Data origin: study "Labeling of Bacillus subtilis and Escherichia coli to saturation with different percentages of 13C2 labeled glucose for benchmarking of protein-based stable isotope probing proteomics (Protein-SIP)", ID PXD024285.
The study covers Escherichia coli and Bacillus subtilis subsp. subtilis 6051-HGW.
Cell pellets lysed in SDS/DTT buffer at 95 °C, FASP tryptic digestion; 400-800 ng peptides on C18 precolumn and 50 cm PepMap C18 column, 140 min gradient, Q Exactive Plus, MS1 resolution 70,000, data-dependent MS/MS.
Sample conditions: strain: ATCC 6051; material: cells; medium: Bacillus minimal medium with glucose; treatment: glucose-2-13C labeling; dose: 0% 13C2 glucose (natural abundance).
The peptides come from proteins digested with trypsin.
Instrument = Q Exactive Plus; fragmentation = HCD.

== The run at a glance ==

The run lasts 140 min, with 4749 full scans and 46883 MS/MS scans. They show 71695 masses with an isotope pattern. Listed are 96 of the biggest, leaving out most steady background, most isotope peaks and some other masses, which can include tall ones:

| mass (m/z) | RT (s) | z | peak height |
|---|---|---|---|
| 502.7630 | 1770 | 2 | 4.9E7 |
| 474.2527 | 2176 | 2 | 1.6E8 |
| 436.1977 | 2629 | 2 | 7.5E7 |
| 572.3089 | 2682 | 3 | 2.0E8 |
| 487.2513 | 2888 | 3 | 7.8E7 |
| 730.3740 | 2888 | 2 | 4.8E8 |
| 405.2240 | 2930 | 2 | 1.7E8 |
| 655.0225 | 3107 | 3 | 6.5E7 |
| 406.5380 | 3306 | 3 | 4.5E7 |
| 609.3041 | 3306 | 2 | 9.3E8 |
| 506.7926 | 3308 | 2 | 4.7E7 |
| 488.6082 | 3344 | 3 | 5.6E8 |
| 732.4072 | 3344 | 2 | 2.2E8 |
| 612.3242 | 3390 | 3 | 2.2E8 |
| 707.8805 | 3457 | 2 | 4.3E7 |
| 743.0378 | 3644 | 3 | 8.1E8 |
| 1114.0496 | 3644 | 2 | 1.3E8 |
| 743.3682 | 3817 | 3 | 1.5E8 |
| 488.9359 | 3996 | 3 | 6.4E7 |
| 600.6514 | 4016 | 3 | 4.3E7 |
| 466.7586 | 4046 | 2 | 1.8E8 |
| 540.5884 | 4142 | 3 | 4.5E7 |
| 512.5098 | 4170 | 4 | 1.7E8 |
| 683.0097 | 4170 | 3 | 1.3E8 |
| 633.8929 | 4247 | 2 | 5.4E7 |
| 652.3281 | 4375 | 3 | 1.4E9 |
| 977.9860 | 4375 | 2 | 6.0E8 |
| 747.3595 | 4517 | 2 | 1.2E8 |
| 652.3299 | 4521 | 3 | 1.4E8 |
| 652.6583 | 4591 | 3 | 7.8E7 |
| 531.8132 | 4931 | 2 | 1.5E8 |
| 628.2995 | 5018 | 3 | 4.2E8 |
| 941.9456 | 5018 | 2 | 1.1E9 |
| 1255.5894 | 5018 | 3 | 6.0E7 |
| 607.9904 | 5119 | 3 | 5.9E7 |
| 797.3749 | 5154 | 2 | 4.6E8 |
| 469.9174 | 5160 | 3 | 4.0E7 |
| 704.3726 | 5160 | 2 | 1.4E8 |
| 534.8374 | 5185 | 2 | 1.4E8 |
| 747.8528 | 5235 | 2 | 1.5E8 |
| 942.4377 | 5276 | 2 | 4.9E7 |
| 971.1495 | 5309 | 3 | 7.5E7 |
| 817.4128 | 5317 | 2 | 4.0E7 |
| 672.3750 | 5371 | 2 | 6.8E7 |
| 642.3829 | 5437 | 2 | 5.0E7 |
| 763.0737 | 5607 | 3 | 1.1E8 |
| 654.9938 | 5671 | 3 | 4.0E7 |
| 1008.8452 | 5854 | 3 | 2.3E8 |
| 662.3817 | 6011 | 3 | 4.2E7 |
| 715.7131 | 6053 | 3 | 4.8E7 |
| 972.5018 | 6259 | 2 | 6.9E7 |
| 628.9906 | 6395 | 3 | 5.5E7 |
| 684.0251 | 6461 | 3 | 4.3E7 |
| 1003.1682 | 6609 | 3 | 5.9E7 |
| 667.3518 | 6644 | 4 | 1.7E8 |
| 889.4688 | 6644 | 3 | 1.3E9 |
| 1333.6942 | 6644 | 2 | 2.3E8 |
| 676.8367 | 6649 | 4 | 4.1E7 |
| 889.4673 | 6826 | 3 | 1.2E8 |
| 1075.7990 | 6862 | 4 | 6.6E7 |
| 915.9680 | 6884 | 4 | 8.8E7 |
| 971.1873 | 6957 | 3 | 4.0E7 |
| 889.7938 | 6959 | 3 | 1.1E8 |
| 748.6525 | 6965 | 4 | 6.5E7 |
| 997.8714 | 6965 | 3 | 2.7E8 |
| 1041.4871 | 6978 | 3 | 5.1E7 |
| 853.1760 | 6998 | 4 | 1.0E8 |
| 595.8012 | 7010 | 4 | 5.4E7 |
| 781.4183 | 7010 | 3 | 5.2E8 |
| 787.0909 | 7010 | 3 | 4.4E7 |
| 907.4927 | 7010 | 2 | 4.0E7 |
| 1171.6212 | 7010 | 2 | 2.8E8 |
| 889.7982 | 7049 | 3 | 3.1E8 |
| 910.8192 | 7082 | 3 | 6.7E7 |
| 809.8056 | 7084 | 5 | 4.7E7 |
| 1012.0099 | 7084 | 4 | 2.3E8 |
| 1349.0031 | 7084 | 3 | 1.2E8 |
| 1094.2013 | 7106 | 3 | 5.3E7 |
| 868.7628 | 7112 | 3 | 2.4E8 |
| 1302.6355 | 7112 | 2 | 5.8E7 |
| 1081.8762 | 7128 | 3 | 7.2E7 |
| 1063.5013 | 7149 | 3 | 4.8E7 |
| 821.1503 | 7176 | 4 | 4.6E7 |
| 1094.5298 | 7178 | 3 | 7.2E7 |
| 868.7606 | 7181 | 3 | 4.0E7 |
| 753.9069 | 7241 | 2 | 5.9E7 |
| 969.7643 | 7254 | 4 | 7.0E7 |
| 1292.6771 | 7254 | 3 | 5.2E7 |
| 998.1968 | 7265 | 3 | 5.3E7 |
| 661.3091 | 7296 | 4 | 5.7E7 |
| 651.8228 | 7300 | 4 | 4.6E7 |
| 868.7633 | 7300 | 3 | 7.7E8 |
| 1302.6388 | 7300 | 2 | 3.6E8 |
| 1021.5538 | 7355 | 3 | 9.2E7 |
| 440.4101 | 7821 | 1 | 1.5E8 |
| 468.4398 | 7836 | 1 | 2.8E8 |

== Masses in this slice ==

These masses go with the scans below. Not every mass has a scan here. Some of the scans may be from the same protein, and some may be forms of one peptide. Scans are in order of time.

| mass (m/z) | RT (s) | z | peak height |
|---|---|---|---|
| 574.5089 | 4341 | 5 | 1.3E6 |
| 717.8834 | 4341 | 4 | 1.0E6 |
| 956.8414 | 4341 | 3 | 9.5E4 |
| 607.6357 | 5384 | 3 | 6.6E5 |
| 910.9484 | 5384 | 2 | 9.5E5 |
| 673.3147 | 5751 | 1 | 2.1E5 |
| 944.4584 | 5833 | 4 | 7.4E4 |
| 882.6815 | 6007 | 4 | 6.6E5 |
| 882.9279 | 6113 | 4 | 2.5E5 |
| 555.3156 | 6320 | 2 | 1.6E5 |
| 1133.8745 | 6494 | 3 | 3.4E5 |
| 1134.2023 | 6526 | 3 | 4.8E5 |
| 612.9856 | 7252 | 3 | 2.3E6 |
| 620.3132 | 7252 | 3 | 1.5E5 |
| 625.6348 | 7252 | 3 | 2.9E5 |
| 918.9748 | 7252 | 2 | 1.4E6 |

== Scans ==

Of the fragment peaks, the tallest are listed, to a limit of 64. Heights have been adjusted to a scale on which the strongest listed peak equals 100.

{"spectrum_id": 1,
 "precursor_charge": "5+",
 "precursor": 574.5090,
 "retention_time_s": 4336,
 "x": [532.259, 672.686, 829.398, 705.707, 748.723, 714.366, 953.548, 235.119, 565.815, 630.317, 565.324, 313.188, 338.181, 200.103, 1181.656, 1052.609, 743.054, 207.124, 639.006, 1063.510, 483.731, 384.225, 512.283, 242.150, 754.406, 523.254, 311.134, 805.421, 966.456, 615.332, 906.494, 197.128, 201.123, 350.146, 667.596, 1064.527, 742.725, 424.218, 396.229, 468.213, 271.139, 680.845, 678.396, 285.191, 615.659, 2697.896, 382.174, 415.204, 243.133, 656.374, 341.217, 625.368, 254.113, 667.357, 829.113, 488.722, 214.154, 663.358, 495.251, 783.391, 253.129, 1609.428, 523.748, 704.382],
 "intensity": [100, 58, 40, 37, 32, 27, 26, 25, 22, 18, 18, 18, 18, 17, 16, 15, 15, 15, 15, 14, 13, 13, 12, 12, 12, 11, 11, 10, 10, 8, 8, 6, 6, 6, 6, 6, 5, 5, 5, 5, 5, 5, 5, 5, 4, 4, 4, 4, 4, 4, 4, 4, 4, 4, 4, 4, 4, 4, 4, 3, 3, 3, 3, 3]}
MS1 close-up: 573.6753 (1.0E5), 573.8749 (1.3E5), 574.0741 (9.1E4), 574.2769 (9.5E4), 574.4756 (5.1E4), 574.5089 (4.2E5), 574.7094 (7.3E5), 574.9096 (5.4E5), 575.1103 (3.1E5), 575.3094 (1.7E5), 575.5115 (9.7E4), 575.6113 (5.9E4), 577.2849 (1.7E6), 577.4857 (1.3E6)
Identified fragments: y3 +PPK = 341.217 | y6 +GC(cam)R = 714.366 | y7 +N(deam) = 829.398 | y7++ = 415.204 | y8 +H = 966.456 | y8++ = 483.731 | y9 +P = 1063.510 | y9++ = 532.259 | y11++ +PV = 630.317 | y12++ +T = 680.845 | y16+++ = 615.332 | y17+++ +A = 639.006 | y18+++ +T = 672.686 | y19+++ +V = 705.707 | y20+++ +E = 748.723 | y22+++ +GL = 805.421 | y23+++ +A = 829.113 | b3 +ALQ = 313.188 | b4 +A = 384.225 | b6 +AG = 512.283 | b7 +L = 625.368 | b8 +E = 754.406 | y9-NH3++ = 523.748 | b6-NH3 = 495.251 | a3 = 285.191 | internal PV = 197.128 | internal QA = 200.103 | internal VT = 201.123 | internal PH-CO = 207.124 | internal LQ-CO = 214.154 | internal PH = 235.119 | internal LQ = 242.150 | internal LE = 243.133 | internal QAA = 271.139 | internal PHN(deam) = 350.146
Peptide call: ALQAAGLEVTAIRDVTPVPHN(deam)GC(cam)RPPK (confidence 98%)
From: Small ribosomal subunit protein uS11 (rpsK, P04969)

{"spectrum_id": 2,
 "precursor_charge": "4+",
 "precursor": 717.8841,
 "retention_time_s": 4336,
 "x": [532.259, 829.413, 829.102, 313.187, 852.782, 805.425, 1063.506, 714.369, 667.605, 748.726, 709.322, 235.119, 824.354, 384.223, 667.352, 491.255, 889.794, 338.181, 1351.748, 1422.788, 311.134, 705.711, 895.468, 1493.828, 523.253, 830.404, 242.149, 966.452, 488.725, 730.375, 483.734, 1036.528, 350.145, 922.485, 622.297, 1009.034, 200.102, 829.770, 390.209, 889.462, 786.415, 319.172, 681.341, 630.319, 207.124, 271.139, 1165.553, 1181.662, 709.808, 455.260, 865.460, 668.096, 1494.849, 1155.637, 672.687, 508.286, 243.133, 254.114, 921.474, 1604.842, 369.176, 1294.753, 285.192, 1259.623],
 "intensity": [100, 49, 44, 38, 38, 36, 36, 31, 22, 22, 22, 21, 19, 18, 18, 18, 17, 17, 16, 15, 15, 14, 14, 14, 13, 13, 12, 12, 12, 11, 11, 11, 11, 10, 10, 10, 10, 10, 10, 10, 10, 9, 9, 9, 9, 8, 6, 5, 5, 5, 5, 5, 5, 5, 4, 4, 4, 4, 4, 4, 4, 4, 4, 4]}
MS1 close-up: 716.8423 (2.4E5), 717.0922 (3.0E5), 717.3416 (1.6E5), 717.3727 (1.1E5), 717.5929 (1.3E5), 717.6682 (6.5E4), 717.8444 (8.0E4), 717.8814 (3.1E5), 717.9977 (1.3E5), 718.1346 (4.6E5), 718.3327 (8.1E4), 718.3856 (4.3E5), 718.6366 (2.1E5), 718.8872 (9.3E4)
Same neutral mass as scan 1, in a different charge state and at about the same time. The peaks in common include that scan's y9, y9++, y11++, y18+++, y19+++, y20+++, y22+++ and y23+++.
Identified fragments: y6 = 714.369 | y8 +HN(deam) = 966.452 | y8++ = 483.734 | y9 +P = 1063.506 | y9++ = 532.259 | y11 +PV = 1259.623 | y11++ = 630.319 | y13++ +VT = 730.375 | y16++ +IRD = 922.485 | y18+++ +TA = 672.687 | y19+++ +V = 705.711 | y20+++ +E = 748.726 | y21+++ +L = 786.415 | y22+++ +G = 805.425 | y23+++ +A = 829.102 | y24+++ +A = 852.782 | y25+++ +Q = 895.468 | b3 +ALQ = 313.187 | b4 +A = 384.223 | b5 +A = 455.260 | b13 = 1294.753 | a3 = 285.192 | internal QA = 200.102 | internal PH-CO = 207.124 | internal PH = 235.119 | internal LQ = 242.149 | internal LE = 243.133 | internal QAA = 271.139 | internal PHN(deam) = 350.145
Peptide call: ALQAAGLEVTAIRDVTPVPHN(deam)GC(cam)RPPK (confidence 98%)
From: Small ribosomal subunit protein uS11 (rpsK, P04969)

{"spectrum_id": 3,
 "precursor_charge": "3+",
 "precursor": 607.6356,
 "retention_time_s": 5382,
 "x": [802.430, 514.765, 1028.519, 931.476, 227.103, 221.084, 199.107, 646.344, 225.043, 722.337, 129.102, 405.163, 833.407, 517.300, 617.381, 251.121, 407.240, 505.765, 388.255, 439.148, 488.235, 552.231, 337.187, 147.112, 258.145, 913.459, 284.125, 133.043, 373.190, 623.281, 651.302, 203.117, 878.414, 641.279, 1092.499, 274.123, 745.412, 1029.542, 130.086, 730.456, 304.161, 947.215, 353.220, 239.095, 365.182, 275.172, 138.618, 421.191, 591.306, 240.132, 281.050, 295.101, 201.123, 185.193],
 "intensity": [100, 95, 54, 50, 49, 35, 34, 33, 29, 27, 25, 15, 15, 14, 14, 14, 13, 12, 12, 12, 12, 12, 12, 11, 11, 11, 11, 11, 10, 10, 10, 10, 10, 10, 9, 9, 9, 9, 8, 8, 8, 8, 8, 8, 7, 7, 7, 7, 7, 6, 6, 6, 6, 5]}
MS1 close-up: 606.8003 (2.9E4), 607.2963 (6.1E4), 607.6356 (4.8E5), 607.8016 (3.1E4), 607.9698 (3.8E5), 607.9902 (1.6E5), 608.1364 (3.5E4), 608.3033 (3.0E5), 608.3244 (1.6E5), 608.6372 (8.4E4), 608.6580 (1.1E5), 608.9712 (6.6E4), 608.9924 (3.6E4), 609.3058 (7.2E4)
Identified fragments: y1 +K = 147.112 | y2 +Q = 275.172 | y3 +L = 388.255 | y4 +E = 517.300 | y5 +E = 646.344 | y6 +V = 745.412 | y7 +G = 802.430 | y8 +E = 931.476 | y9 +P = 1028.519 | y9++ = 514.765 | b3 +FMC(cam) = 439.148 | b4 +L = 552.231 | b5 +V = 651.302 | b6 +A = 722.337 | y1-H2O = 129.102 | y1-NH3 = 130.086 | y2-NH3 = 258.145 | y8-H2O = 913.459 | y9-H2O++ = 505.765 | a2 = 251.121 | internal PE-CO = 199.107 | internal PE = 227.103 | internal C(cam)L = 274.123 | internal PEG = 284.125 | internal C(cam)LV = 373.190 | internal MC(cam)L = 405.163 | internal PEGVEE = 641.279 | imm(C(cam)) = 133.043
Peptide call: FMC(cam)LVAAPEGVEELQK (confidence 99%)
From: Uracil phosphoribosyltransferase (upp, P39149)

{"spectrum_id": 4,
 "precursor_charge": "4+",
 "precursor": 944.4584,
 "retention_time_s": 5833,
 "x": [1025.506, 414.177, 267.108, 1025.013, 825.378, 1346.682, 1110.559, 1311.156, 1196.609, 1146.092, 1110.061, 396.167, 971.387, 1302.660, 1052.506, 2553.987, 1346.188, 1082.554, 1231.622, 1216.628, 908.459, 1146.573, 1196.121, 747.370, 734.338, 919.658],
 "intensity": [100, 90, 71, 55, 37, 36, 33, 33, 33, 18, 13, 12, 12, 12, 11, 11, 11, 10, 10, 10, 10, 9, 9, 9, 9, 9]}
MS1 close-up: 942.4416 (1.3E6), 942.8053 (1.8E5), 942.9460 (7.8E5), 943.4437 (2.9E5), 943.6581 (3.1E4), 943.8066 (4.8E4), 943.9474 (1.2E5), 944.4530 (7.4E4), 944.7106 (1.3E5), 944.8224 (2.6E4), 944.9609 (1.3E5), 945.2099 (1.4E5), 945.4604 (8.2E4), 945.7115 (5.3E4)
Identified fragments: y6 = 825.378 | y8 +NL = 1052.506 | y10 +HL = 1302.660 | y18++ = 1025.013 | y20++ +GI = 1110.061 | y22++ +TA = 1196.121 | y23++ +A = 1231.622 | y26++ +AGT = 1346.188 | b2 +EH = 267.108 | b3 +F = 414.177 | b8 = 971.387 | b27+++ = 908.459 | b3-H2O = 396.167 | b14-H2O++ = 734.338 | y18++ 13C = 1025.506 | y20++ 13C = 1110.559
Peptide call: EHFPEAEMIAGTATAGIPHAALAADHLNLPMC(cam)YVR (confidence 90%)
From: Orotate phosphoribosyltransferase (pyrE, P25972)

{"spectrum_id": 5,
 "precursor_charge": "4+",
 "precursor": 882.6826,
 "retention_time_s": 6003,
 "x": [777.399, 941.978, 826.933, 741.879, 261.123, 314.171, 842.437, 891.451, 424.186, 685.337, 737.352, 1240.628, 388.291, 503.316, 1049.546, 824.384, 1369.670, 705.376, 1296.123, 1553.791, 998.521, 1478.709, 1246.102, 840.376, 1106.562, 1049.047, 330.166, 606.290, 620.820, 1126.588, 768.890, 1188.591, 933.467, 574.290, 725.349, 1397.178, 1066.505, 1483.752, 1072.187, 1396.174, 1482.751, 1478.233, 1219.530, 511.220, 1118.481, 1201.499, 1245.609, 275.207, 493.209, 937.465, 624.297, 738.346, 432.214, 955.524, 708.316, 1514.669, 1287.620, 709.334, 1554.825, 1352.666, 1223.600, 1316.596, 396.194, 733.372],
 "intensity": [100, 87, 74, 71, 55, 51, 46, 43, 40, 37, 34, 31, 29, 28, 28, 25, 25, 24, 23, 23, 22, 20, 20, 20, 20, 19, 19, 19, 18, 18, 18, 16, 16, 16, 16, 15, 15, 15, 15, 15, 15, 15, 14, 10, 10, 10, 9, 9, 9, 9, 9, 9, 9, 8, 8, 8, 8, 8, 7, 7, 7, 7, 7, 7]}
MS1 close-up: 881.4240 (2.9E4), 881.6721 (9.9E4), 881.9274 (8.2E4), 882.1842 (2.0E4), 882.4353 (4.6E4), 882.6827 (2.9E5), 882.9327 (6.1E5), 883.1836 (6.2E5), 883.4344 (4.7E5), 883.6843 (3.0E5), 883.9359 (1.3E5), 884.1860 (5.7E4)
Identified fragments: y2 +KK = 275.207 | y3 +L = 388.291 | y4 +D = 503.316 | y6 +SD = 705.376 | y7 +H = 842.437 | y8 +I = 955.524 | y10 +GN = 1126.588 | y11 +N = 1240.628 | y11++ = 620.820 | y12 +E = 1369.670 | y12++ = 685.337 | y13 +L = 1482.751 | y13++ = 741.879 | y14 +A = 1553.791 | y14++ = 777.399 | y15++ +V = 826.933 | y16++ +E = 891.451 | y17++ +T = 941.978 | y18++ +L = 998.521 | y19++ +T = 1049.047 | y20++ +D = 1106.562 | y22++ +DY = 1245.609 | y23++ +T = 1296.123 | y24++ +L = 1352.666 | y25++ +S = 1396.174 | y28+++ +PYY = 1072.187 | b3 +AEL = 314.171 | b5 +PY = 574.290 | b6 +Y = 737.352 | b7 +S = 824.384 | b8 +L = 937.465 | b11 +TDY = 1316.596 | y11-NH3 = 1223.600 | y13-NH3++ = 733.372 | y14-NH3++ = 768.890 | y17-NH3++ = 933.467 | y23-NH3++ = 1287.620 | b13-H2O = 1514.669 | internal PY = 261.123 | internal LTD = 330.166 | internal PYY = 424.186 | internal PYYS = 511.220 | internal PYYSLT = 725.349 | y19++ 13C = 1049.546 | y22++ 13C = 1246.102 | y13 13C = 1483.752
Peptide call: AELPYYSLTDYDTLTEVALENGNIHSDDLKK (confidence 99%)
From: Orotate phosphoribosyltransferase (pyrE, P25972)

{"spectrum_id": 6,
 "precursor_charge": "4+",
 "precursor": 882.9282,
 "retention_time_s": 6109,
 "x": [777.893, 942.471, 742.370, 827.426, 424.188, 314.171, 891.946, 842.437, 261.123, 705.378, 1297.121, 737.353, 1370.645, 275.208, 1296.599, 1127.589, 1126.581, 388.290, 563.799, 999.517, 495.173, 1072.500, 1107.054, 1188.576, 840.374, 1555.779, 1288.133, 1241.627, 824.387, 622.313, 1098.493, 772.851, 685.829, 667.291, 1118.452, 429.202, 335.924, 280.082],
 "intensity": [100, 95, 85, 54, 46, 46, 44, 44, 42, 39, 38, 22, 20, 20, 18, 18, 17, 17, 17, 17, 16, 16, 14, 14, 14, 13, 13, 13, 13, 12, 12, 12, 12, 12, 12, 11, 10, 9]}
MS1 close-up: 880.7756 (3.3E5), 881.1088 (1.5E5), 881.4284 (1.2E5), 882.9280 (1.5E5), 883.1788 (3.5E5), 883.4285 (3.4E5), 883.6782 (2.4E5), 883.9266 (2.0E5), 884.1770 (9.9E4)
Compared with scan 5, the neutral mass is about 0.98 Da heavier. Shared peaks include that scan's b3, b6, b7, y2, y3, y6, y7 and y10. Shifted by that mass, divided by the ion's charge: scan 5's y11 to 1241.627, y12 to 1370.645, y12++ to 685.829, y13++ to 742.370, y14++ to 777.893.
Identified fragments: y2 +KK = 275.208 | y3 +L = 388.290 | y6 +SDD = 705.378 | y7 +H = 842.437 | y10 +GNI = 1126.581 | y10++ = 563.799 | y11 +N(deam) = 1241.627 | y12 +E = 1370.645 | y12++ = 685.829 | y13++ +L = 742.370 | y14++ +A = 777.893 | y15++ +V = 827.426 | y16++ +E = 891.946 | y17++ +T = 942.471 | y20++ +DTL = 1107.054 | y21++ +Y = 1188.576 | y23++ +TD = 1296.599 | y28+++ = 1072.500 | b3 +AEL = 314.171 | b6 +PYY = 737.353 | b7 +S = 824.387 | internal PY = 261.123 | internal PYY = 424.188 | internal ALEN(deam) = 429.202 | internal TDYD = 495.173 | y10 13C = 1127.589
Peptide call: AELPYYSLTDYDTLTEVALEN(deam)GNIHSDDLKK (confidence 98%)
From: Orotate phosphoribosyltransferase (pyrE, P25972)

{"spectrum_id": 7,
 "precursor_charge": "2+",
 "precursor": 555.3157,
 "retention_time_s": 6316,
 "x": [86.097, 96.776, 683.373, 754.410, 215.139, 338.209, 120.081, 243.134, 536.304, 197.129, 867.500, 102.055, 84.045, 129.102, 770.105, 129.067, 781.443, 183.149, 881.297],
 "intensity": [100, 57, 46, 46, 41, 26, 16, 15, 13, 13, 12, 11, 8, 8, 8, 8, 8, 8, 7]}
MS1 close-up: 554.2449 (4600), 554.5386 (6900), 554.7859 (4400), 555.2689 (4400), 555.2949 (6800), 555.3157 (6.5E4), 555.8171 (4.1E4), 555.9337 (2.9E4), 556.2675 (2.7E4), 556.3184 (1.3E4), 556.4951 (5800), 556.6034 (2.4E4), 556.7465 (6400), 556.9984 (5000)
Identified fragments: y4 = 536.304 | y5 +F = 683.373 | y6 +A = 754.410 | y7 +L = 867.500 | b2 +EL = 243.134 | y1-H2O = 129.102 | b3-H2O = 338.209 | a1 = 102.055 | a2 = 215.139 | imm(E-H2O) = 84.045 | imm(L/I) = 86.097 | imm(F) = 120.081
Peptide call: ELLAFFLEK (confidence 99%)
From: Uncharacterized protein YjcP (yjcP, O31638)

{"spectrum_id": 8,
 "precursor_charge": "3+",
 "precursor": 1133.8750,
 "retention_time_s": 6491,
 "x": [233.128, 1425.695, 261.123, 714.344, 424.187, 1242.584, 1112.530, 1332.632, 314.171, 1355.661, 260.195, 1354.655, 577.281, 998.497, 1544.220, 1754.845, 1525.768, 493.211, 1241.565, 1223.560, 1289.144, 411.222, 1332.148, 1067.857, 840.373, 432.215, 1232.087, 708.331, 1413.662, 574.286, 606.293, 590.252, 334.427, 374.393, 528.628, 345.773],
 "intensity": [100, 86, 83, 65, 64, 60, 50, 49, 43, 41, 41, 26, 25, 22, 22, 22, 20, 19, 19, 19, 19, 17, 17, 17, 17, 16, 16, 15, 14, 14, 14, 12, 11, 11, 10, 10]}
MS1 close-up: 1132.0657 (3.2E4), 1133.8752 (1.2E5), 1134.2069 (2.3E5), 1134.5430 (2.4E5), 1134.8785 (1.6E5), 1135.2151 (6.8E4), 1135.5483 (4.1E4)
Relative to scan 5, the neutral mass is about 128.10 Da lighter. Recurring here: that scan's b3 and b5. Shifted by that mass: scan 5's y3 to 260.195 (y2 here), y6 to 577.281 (y5 here), y7 to 714.344 (y6 here), y10 to 998.497 (y9 here), y11 to 1112.530 (y10 here).
Identified fragments: y2 +LK = 260.195 | y5 +SDD = 577.281 | y6 +H = 714.344 | y9 +GNI = 998.497 | y10 +N = 1112.530 | y11 +E = 1241.565 | y12 +L = 1354.655 | y13 +A = 1425.695 | y16 +TEV = 1754.845 | y22++ = 1232.087 | y24++ +SL = 1332.148 | y25++ +Y = 1413.662 | b3 +AEL = 314.171 | b4 +P = 411.222 | b5 +Y = 574.286 | y11-H2O = 1223.560 | internal PY-CO = 233.128 | internal PY = 261.123 | internal PYY = 424.187 | y12 13C = 1355.661
Peptide call: AELPYYSLTDYDTLTEVALENGNIHSDDLK (confidence 90%)
From: Orotate phosphoribosyltransferase (pyrE, P25972)

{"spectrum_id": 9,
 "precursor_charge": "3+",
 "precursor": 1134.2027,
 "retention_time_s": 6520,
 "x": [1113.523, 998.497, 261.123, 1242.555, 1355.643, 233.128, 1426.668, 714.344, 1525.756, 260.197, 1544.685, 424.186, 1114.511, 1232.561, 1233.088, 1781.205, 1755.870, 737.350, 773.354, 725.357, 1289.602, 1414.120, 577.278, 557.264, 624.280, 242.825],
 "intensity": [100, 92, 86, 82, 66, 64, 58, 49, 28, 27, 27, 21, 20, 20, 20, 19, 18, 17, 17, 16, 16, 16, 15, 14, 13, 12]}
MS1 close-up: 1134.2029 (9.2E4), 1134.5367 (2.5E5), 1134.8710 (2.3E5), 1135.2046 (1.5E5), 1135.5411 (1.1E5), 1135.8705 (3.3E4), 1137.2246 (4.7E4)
Compared with scan 8, the neutral mass is about 0.98 Da heavier. Shared peaks include that scan's y2, y5, y6 and y9. Shifted by that mass, divided by the ion's charge: that scan's y10 to 1113.523, y11 to 1242.555, y12 to 1355.643, y13 to 1426.668, y22++ to 1232.561.
Identified fragments: y2 +LK = 260.197 | y5 +SDD = 577.278 | y6 +H = 714.344 | y9 +GNI = 998.497 | y10 +N(deam) = 1113.523 | y10++ = 557.264 | y11 +E = 1242.555 | y12 +L = 1355.643 | y13 +A = 1426.668 | y14 +V = 1525.756 | y16 +TE = 1755.870 | y22++ = 1232.561 | b6 = 737.350 | internal PY-CO = 233.128 | internal PY = 261.123 | internal PYY = 424.186
Peptide call: AELPYYSLTDYDTLTEVALEN(deam)GNIHSDDLK (confidence 90%)
From: Orotate phosphoribosyltransferase (pyrE, P25972)

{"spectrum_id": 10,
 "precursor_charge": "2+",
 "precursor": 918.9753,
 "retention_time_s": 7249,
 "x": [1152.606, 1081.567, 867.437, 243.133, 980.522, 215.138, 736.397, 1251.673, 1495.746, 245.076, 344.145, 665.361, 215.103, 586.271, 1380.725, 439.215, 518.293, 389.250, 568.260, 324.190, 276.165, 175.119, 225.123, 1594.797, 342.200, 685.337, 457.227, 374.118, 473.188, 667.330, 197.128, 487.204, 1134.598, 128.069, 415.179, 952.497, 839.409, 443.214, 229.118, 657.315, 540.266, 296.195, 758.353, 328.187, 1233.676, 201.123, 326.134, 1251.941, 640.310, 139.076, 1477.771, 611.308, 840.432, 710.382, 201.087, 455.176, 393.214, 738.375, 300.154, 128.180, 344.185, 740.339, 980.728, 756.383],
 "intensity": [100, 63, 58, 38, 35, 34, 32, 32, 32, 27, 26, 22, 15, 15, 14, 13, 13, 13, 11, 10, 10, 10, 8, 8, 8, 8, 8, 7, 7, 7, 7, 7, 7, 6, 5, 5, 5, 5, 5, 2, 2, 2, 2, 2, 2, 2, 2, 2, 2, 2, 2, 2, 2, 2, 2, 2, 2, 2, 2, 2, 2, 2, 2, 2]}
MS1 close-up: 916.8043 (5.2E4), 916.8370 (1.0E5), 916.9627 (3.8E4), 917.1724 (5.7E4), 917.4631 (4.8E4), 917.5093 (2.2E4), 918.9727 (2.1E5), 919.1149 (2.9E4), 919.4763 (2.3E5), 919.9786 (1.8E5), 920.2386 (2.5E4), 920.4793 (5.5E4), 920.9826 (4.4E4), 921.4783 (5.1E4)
Identified fragments: y1 +R = 175.119 | y2 +T = 276.165 | y3 +I = 389.250 | y4 +E = 518.293 | y5 +F = 665.361 | y6 +A = 736.397 | y7 +M = 867.437 | y8 +L = 980.522 | y9 +T = 1081.567 | y10 +A = 1152.606 | y11 +V = 1251.673 | y12 +E = 1380.725 | y13 +D = 1495.746 | y14 +V = 1594.797 | b2 +EL = 243.133 | b3 +V = 342.200 | b4 +D = 457.227 | b5 +E = 586.271 | b6 +V = 685.337 | b7 +A = 756.383 | y10-H2O = 1134.598 | b2-H2O = 225.123 | b3-H2O = 324.190 | b4-H2O = 439.215 | b5-H2O = 568.260 | b6-H2O = 667.330 | b8-H2O = 839.409 | b9-H2O = 952.497 | a2 = 215.138 | internal EV-CO = 201.123 | internal VD = 215.103 | internal EV = 229.118 | internal DE = 245.076 | internal EVA = 300.154 | internal VDE-H2O = 326.134 | internal LVD = 328.187 | internal VDE = 344.145 | internal DEVA = 415.179 | internal VDEV = 443.214
Peptide call: ELVDEVATLMAFEITR (confidence 99%)
From: Uracil phosphoribosyltransferase (upp, P39149)

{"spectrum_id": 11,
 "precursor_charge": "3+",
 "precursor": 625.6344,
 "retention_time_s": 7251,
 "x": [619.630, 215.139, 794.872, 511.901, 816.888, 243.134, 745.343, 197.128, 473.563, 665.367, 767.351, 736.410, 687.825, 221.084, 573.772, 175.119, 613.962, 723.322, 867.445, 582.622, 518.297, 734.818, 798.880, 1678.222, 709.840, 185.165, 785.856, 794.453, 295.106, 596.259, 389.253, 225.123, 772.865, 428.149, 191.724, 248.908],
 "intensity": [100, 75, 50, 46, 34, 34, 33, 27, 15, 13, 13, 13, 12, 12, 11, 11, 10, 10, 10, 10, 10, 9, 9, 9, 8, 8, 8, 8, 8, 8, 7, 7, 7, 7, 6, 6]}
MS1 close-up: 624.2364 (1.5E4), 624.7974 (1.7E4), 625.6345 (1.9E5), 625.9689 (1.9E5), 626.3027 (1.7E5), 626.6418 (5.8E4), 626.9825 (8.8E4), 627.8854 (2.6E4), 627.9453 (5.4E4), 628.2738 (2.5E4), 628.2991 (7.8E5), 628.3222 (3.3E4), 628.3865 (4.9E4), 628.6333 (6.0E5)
Compared with scan 10, the neutral mass is about 37.95 Da heavier. The peaks in common include that scan's b2, y1, y3, y4, y5, y6 and y7.
Identified fragments: y1 +R = 175.119 | y3 +IT = 389.253 | y4 +E = 518.297 | y5 +F = 665.367 | y6 +A = 736.410 | y7 +M = 867.445 | y12++ = 709.840 | y13++ +D = 767.351 | y14++ +V = 816.888 | y15+++ +L = 582.622 | b2 +EL = 243.134 | b2-H2O = 225.123 | a2 = 215.139 | p-H2O+++ = 619.630
Peptide call: ELVDEVATLMAFEITR with a calcium ion in place of two protons (+37.947 Da); the site is not settled (confidence 90%)
From: Uracil phosphoribosyltransferase (upp, P39149)

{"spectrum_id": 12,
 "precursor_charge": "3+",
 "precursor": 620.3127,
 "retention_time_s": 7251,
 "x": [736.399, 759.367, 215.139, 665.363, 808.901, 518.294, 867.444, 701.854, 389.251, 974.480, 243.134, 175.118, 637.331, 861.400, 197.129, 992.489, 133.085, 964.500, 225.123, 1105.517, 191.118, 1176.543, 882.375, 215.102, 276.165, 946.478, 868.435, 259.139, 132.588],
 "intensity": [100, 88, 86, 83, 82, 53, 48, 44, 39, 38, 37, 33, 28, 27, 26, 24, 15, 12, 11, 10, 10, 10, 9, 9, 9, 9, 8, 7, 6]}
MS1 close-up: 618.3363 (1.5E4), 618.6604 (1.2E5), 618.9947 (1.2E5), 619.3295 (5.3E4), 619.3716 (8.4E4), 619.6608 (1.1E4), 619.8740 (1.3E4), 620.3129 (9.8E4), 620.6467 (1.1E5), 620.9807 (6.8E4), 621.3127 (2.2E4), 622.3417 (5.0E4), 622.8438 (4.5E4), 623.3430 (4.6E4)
Compared with scan 10, this peptide measures about 21.98 Da heavier. Shared peaks include scan 10's b2, y1, y2, y3, y4, y5, y6 and y7.
Identified fragments: y1 +R = 175.118 | y2 +T = 276.165 | y3 +I = 389.251 | y4 +E = 518.294 | y5 +F = 665.363 | y6 +A = 736.399 | y7 +M = 867.444 | y12++ = 701.854 | y13++ +D = 759.367 | y14++ +V = 808.901 | b2 +EL = 243.134 | b9 = 992.489 | y2-NH3 = 259.139 | b2-H2O = 225.123 | b8-H2O = 861.400 | b9-H2O = 974.480 | b10-H2O = 1105.517 | a2 = 215.139 | a9 = 964.500 | internal VD = 215.102
Peptide call: ELVDEVATLMAFEITR, carrying a sodium ion in place of a proton (+21.982 Da) at an undetermined site (confidence 90%)
From: Uracil phosphoribosyltransferase (upp, P39149)

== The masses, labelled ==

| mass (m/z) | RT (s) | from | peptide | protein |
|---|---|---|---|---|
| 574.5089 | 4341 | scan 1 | ALQAAGLEVTAIRDVTPVPHN(deam)GC(cam)RPPK | rpsK |
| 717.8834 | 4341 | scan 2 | ALQAAGLEVTAIRDVTPVPHN(deam)GC(cam)RPPK | rpsK |
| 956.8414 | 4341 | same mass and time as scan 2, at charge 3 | ALQAAGLEVTAIRDVTPVPHN(deam)GC(cam)RPPK | rpsK |
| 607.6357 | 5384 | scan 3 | FMC(cam)LVAAPEGVEELQK | upp |
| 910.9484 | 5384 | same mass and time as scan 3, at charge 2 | FMC(cam)LVAAPEGVEELQK | upp |
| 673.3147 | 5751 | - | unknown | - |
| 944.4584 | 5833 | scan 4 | EHFPEAEMIAGTATAGIPHAALAADHLNLPMC(cam)YVR | pyrE |
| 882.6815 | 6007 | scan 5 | AELPYYSLTDYDTLTEVALENGNIHSDDLKK | pyrE |
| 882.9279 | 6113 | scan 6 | AELPYYSLTDYDTLTEVALEN(deam)GNIHSDDLKK | pyrE |
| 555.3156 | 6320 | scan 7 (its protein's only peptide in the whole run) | ELLAFFLEK | yjcP (rests on one peptide) |
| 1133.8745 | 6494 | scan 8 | AELPYYSLTDYDTLTEVALENGNIHSDDLK | pyrE |
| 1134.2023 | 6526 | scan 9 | AELPYYSLTDYDTLTEVALEN(deam)GNIHSDDLK | pyrE |
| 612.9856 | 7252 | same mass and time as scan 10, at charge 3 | ELVDEVATLMAFEITR | upp |
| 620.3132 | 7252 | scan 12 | ELVDEVATLMAFEITR plus a sodium ion in place of a proton (+21.982 Da), site not determined | upp |
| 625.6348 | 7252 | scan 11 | ELVDEVATLMAFEITR plus a calcium ion in place of two protons (+37.947 Da), site not determined | upp |
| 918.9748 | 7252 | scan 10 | ELVDEVATLMAFEITR | upp |

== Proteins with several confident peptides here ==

- Scans 3, 10, 11 and 12: 2 peptides of Uracil phosphoribosyltransferase (upp, P39149). These scans cover residues 31-46 and 157-172 of its 209 residues.
- Scans 4, 5, 6, 8 and 9: 3 peptides of Orotate phosphoribosyltransferase (pyrE, P25972). These scans cover residues 66-100 and 170-200 of its 216 residues.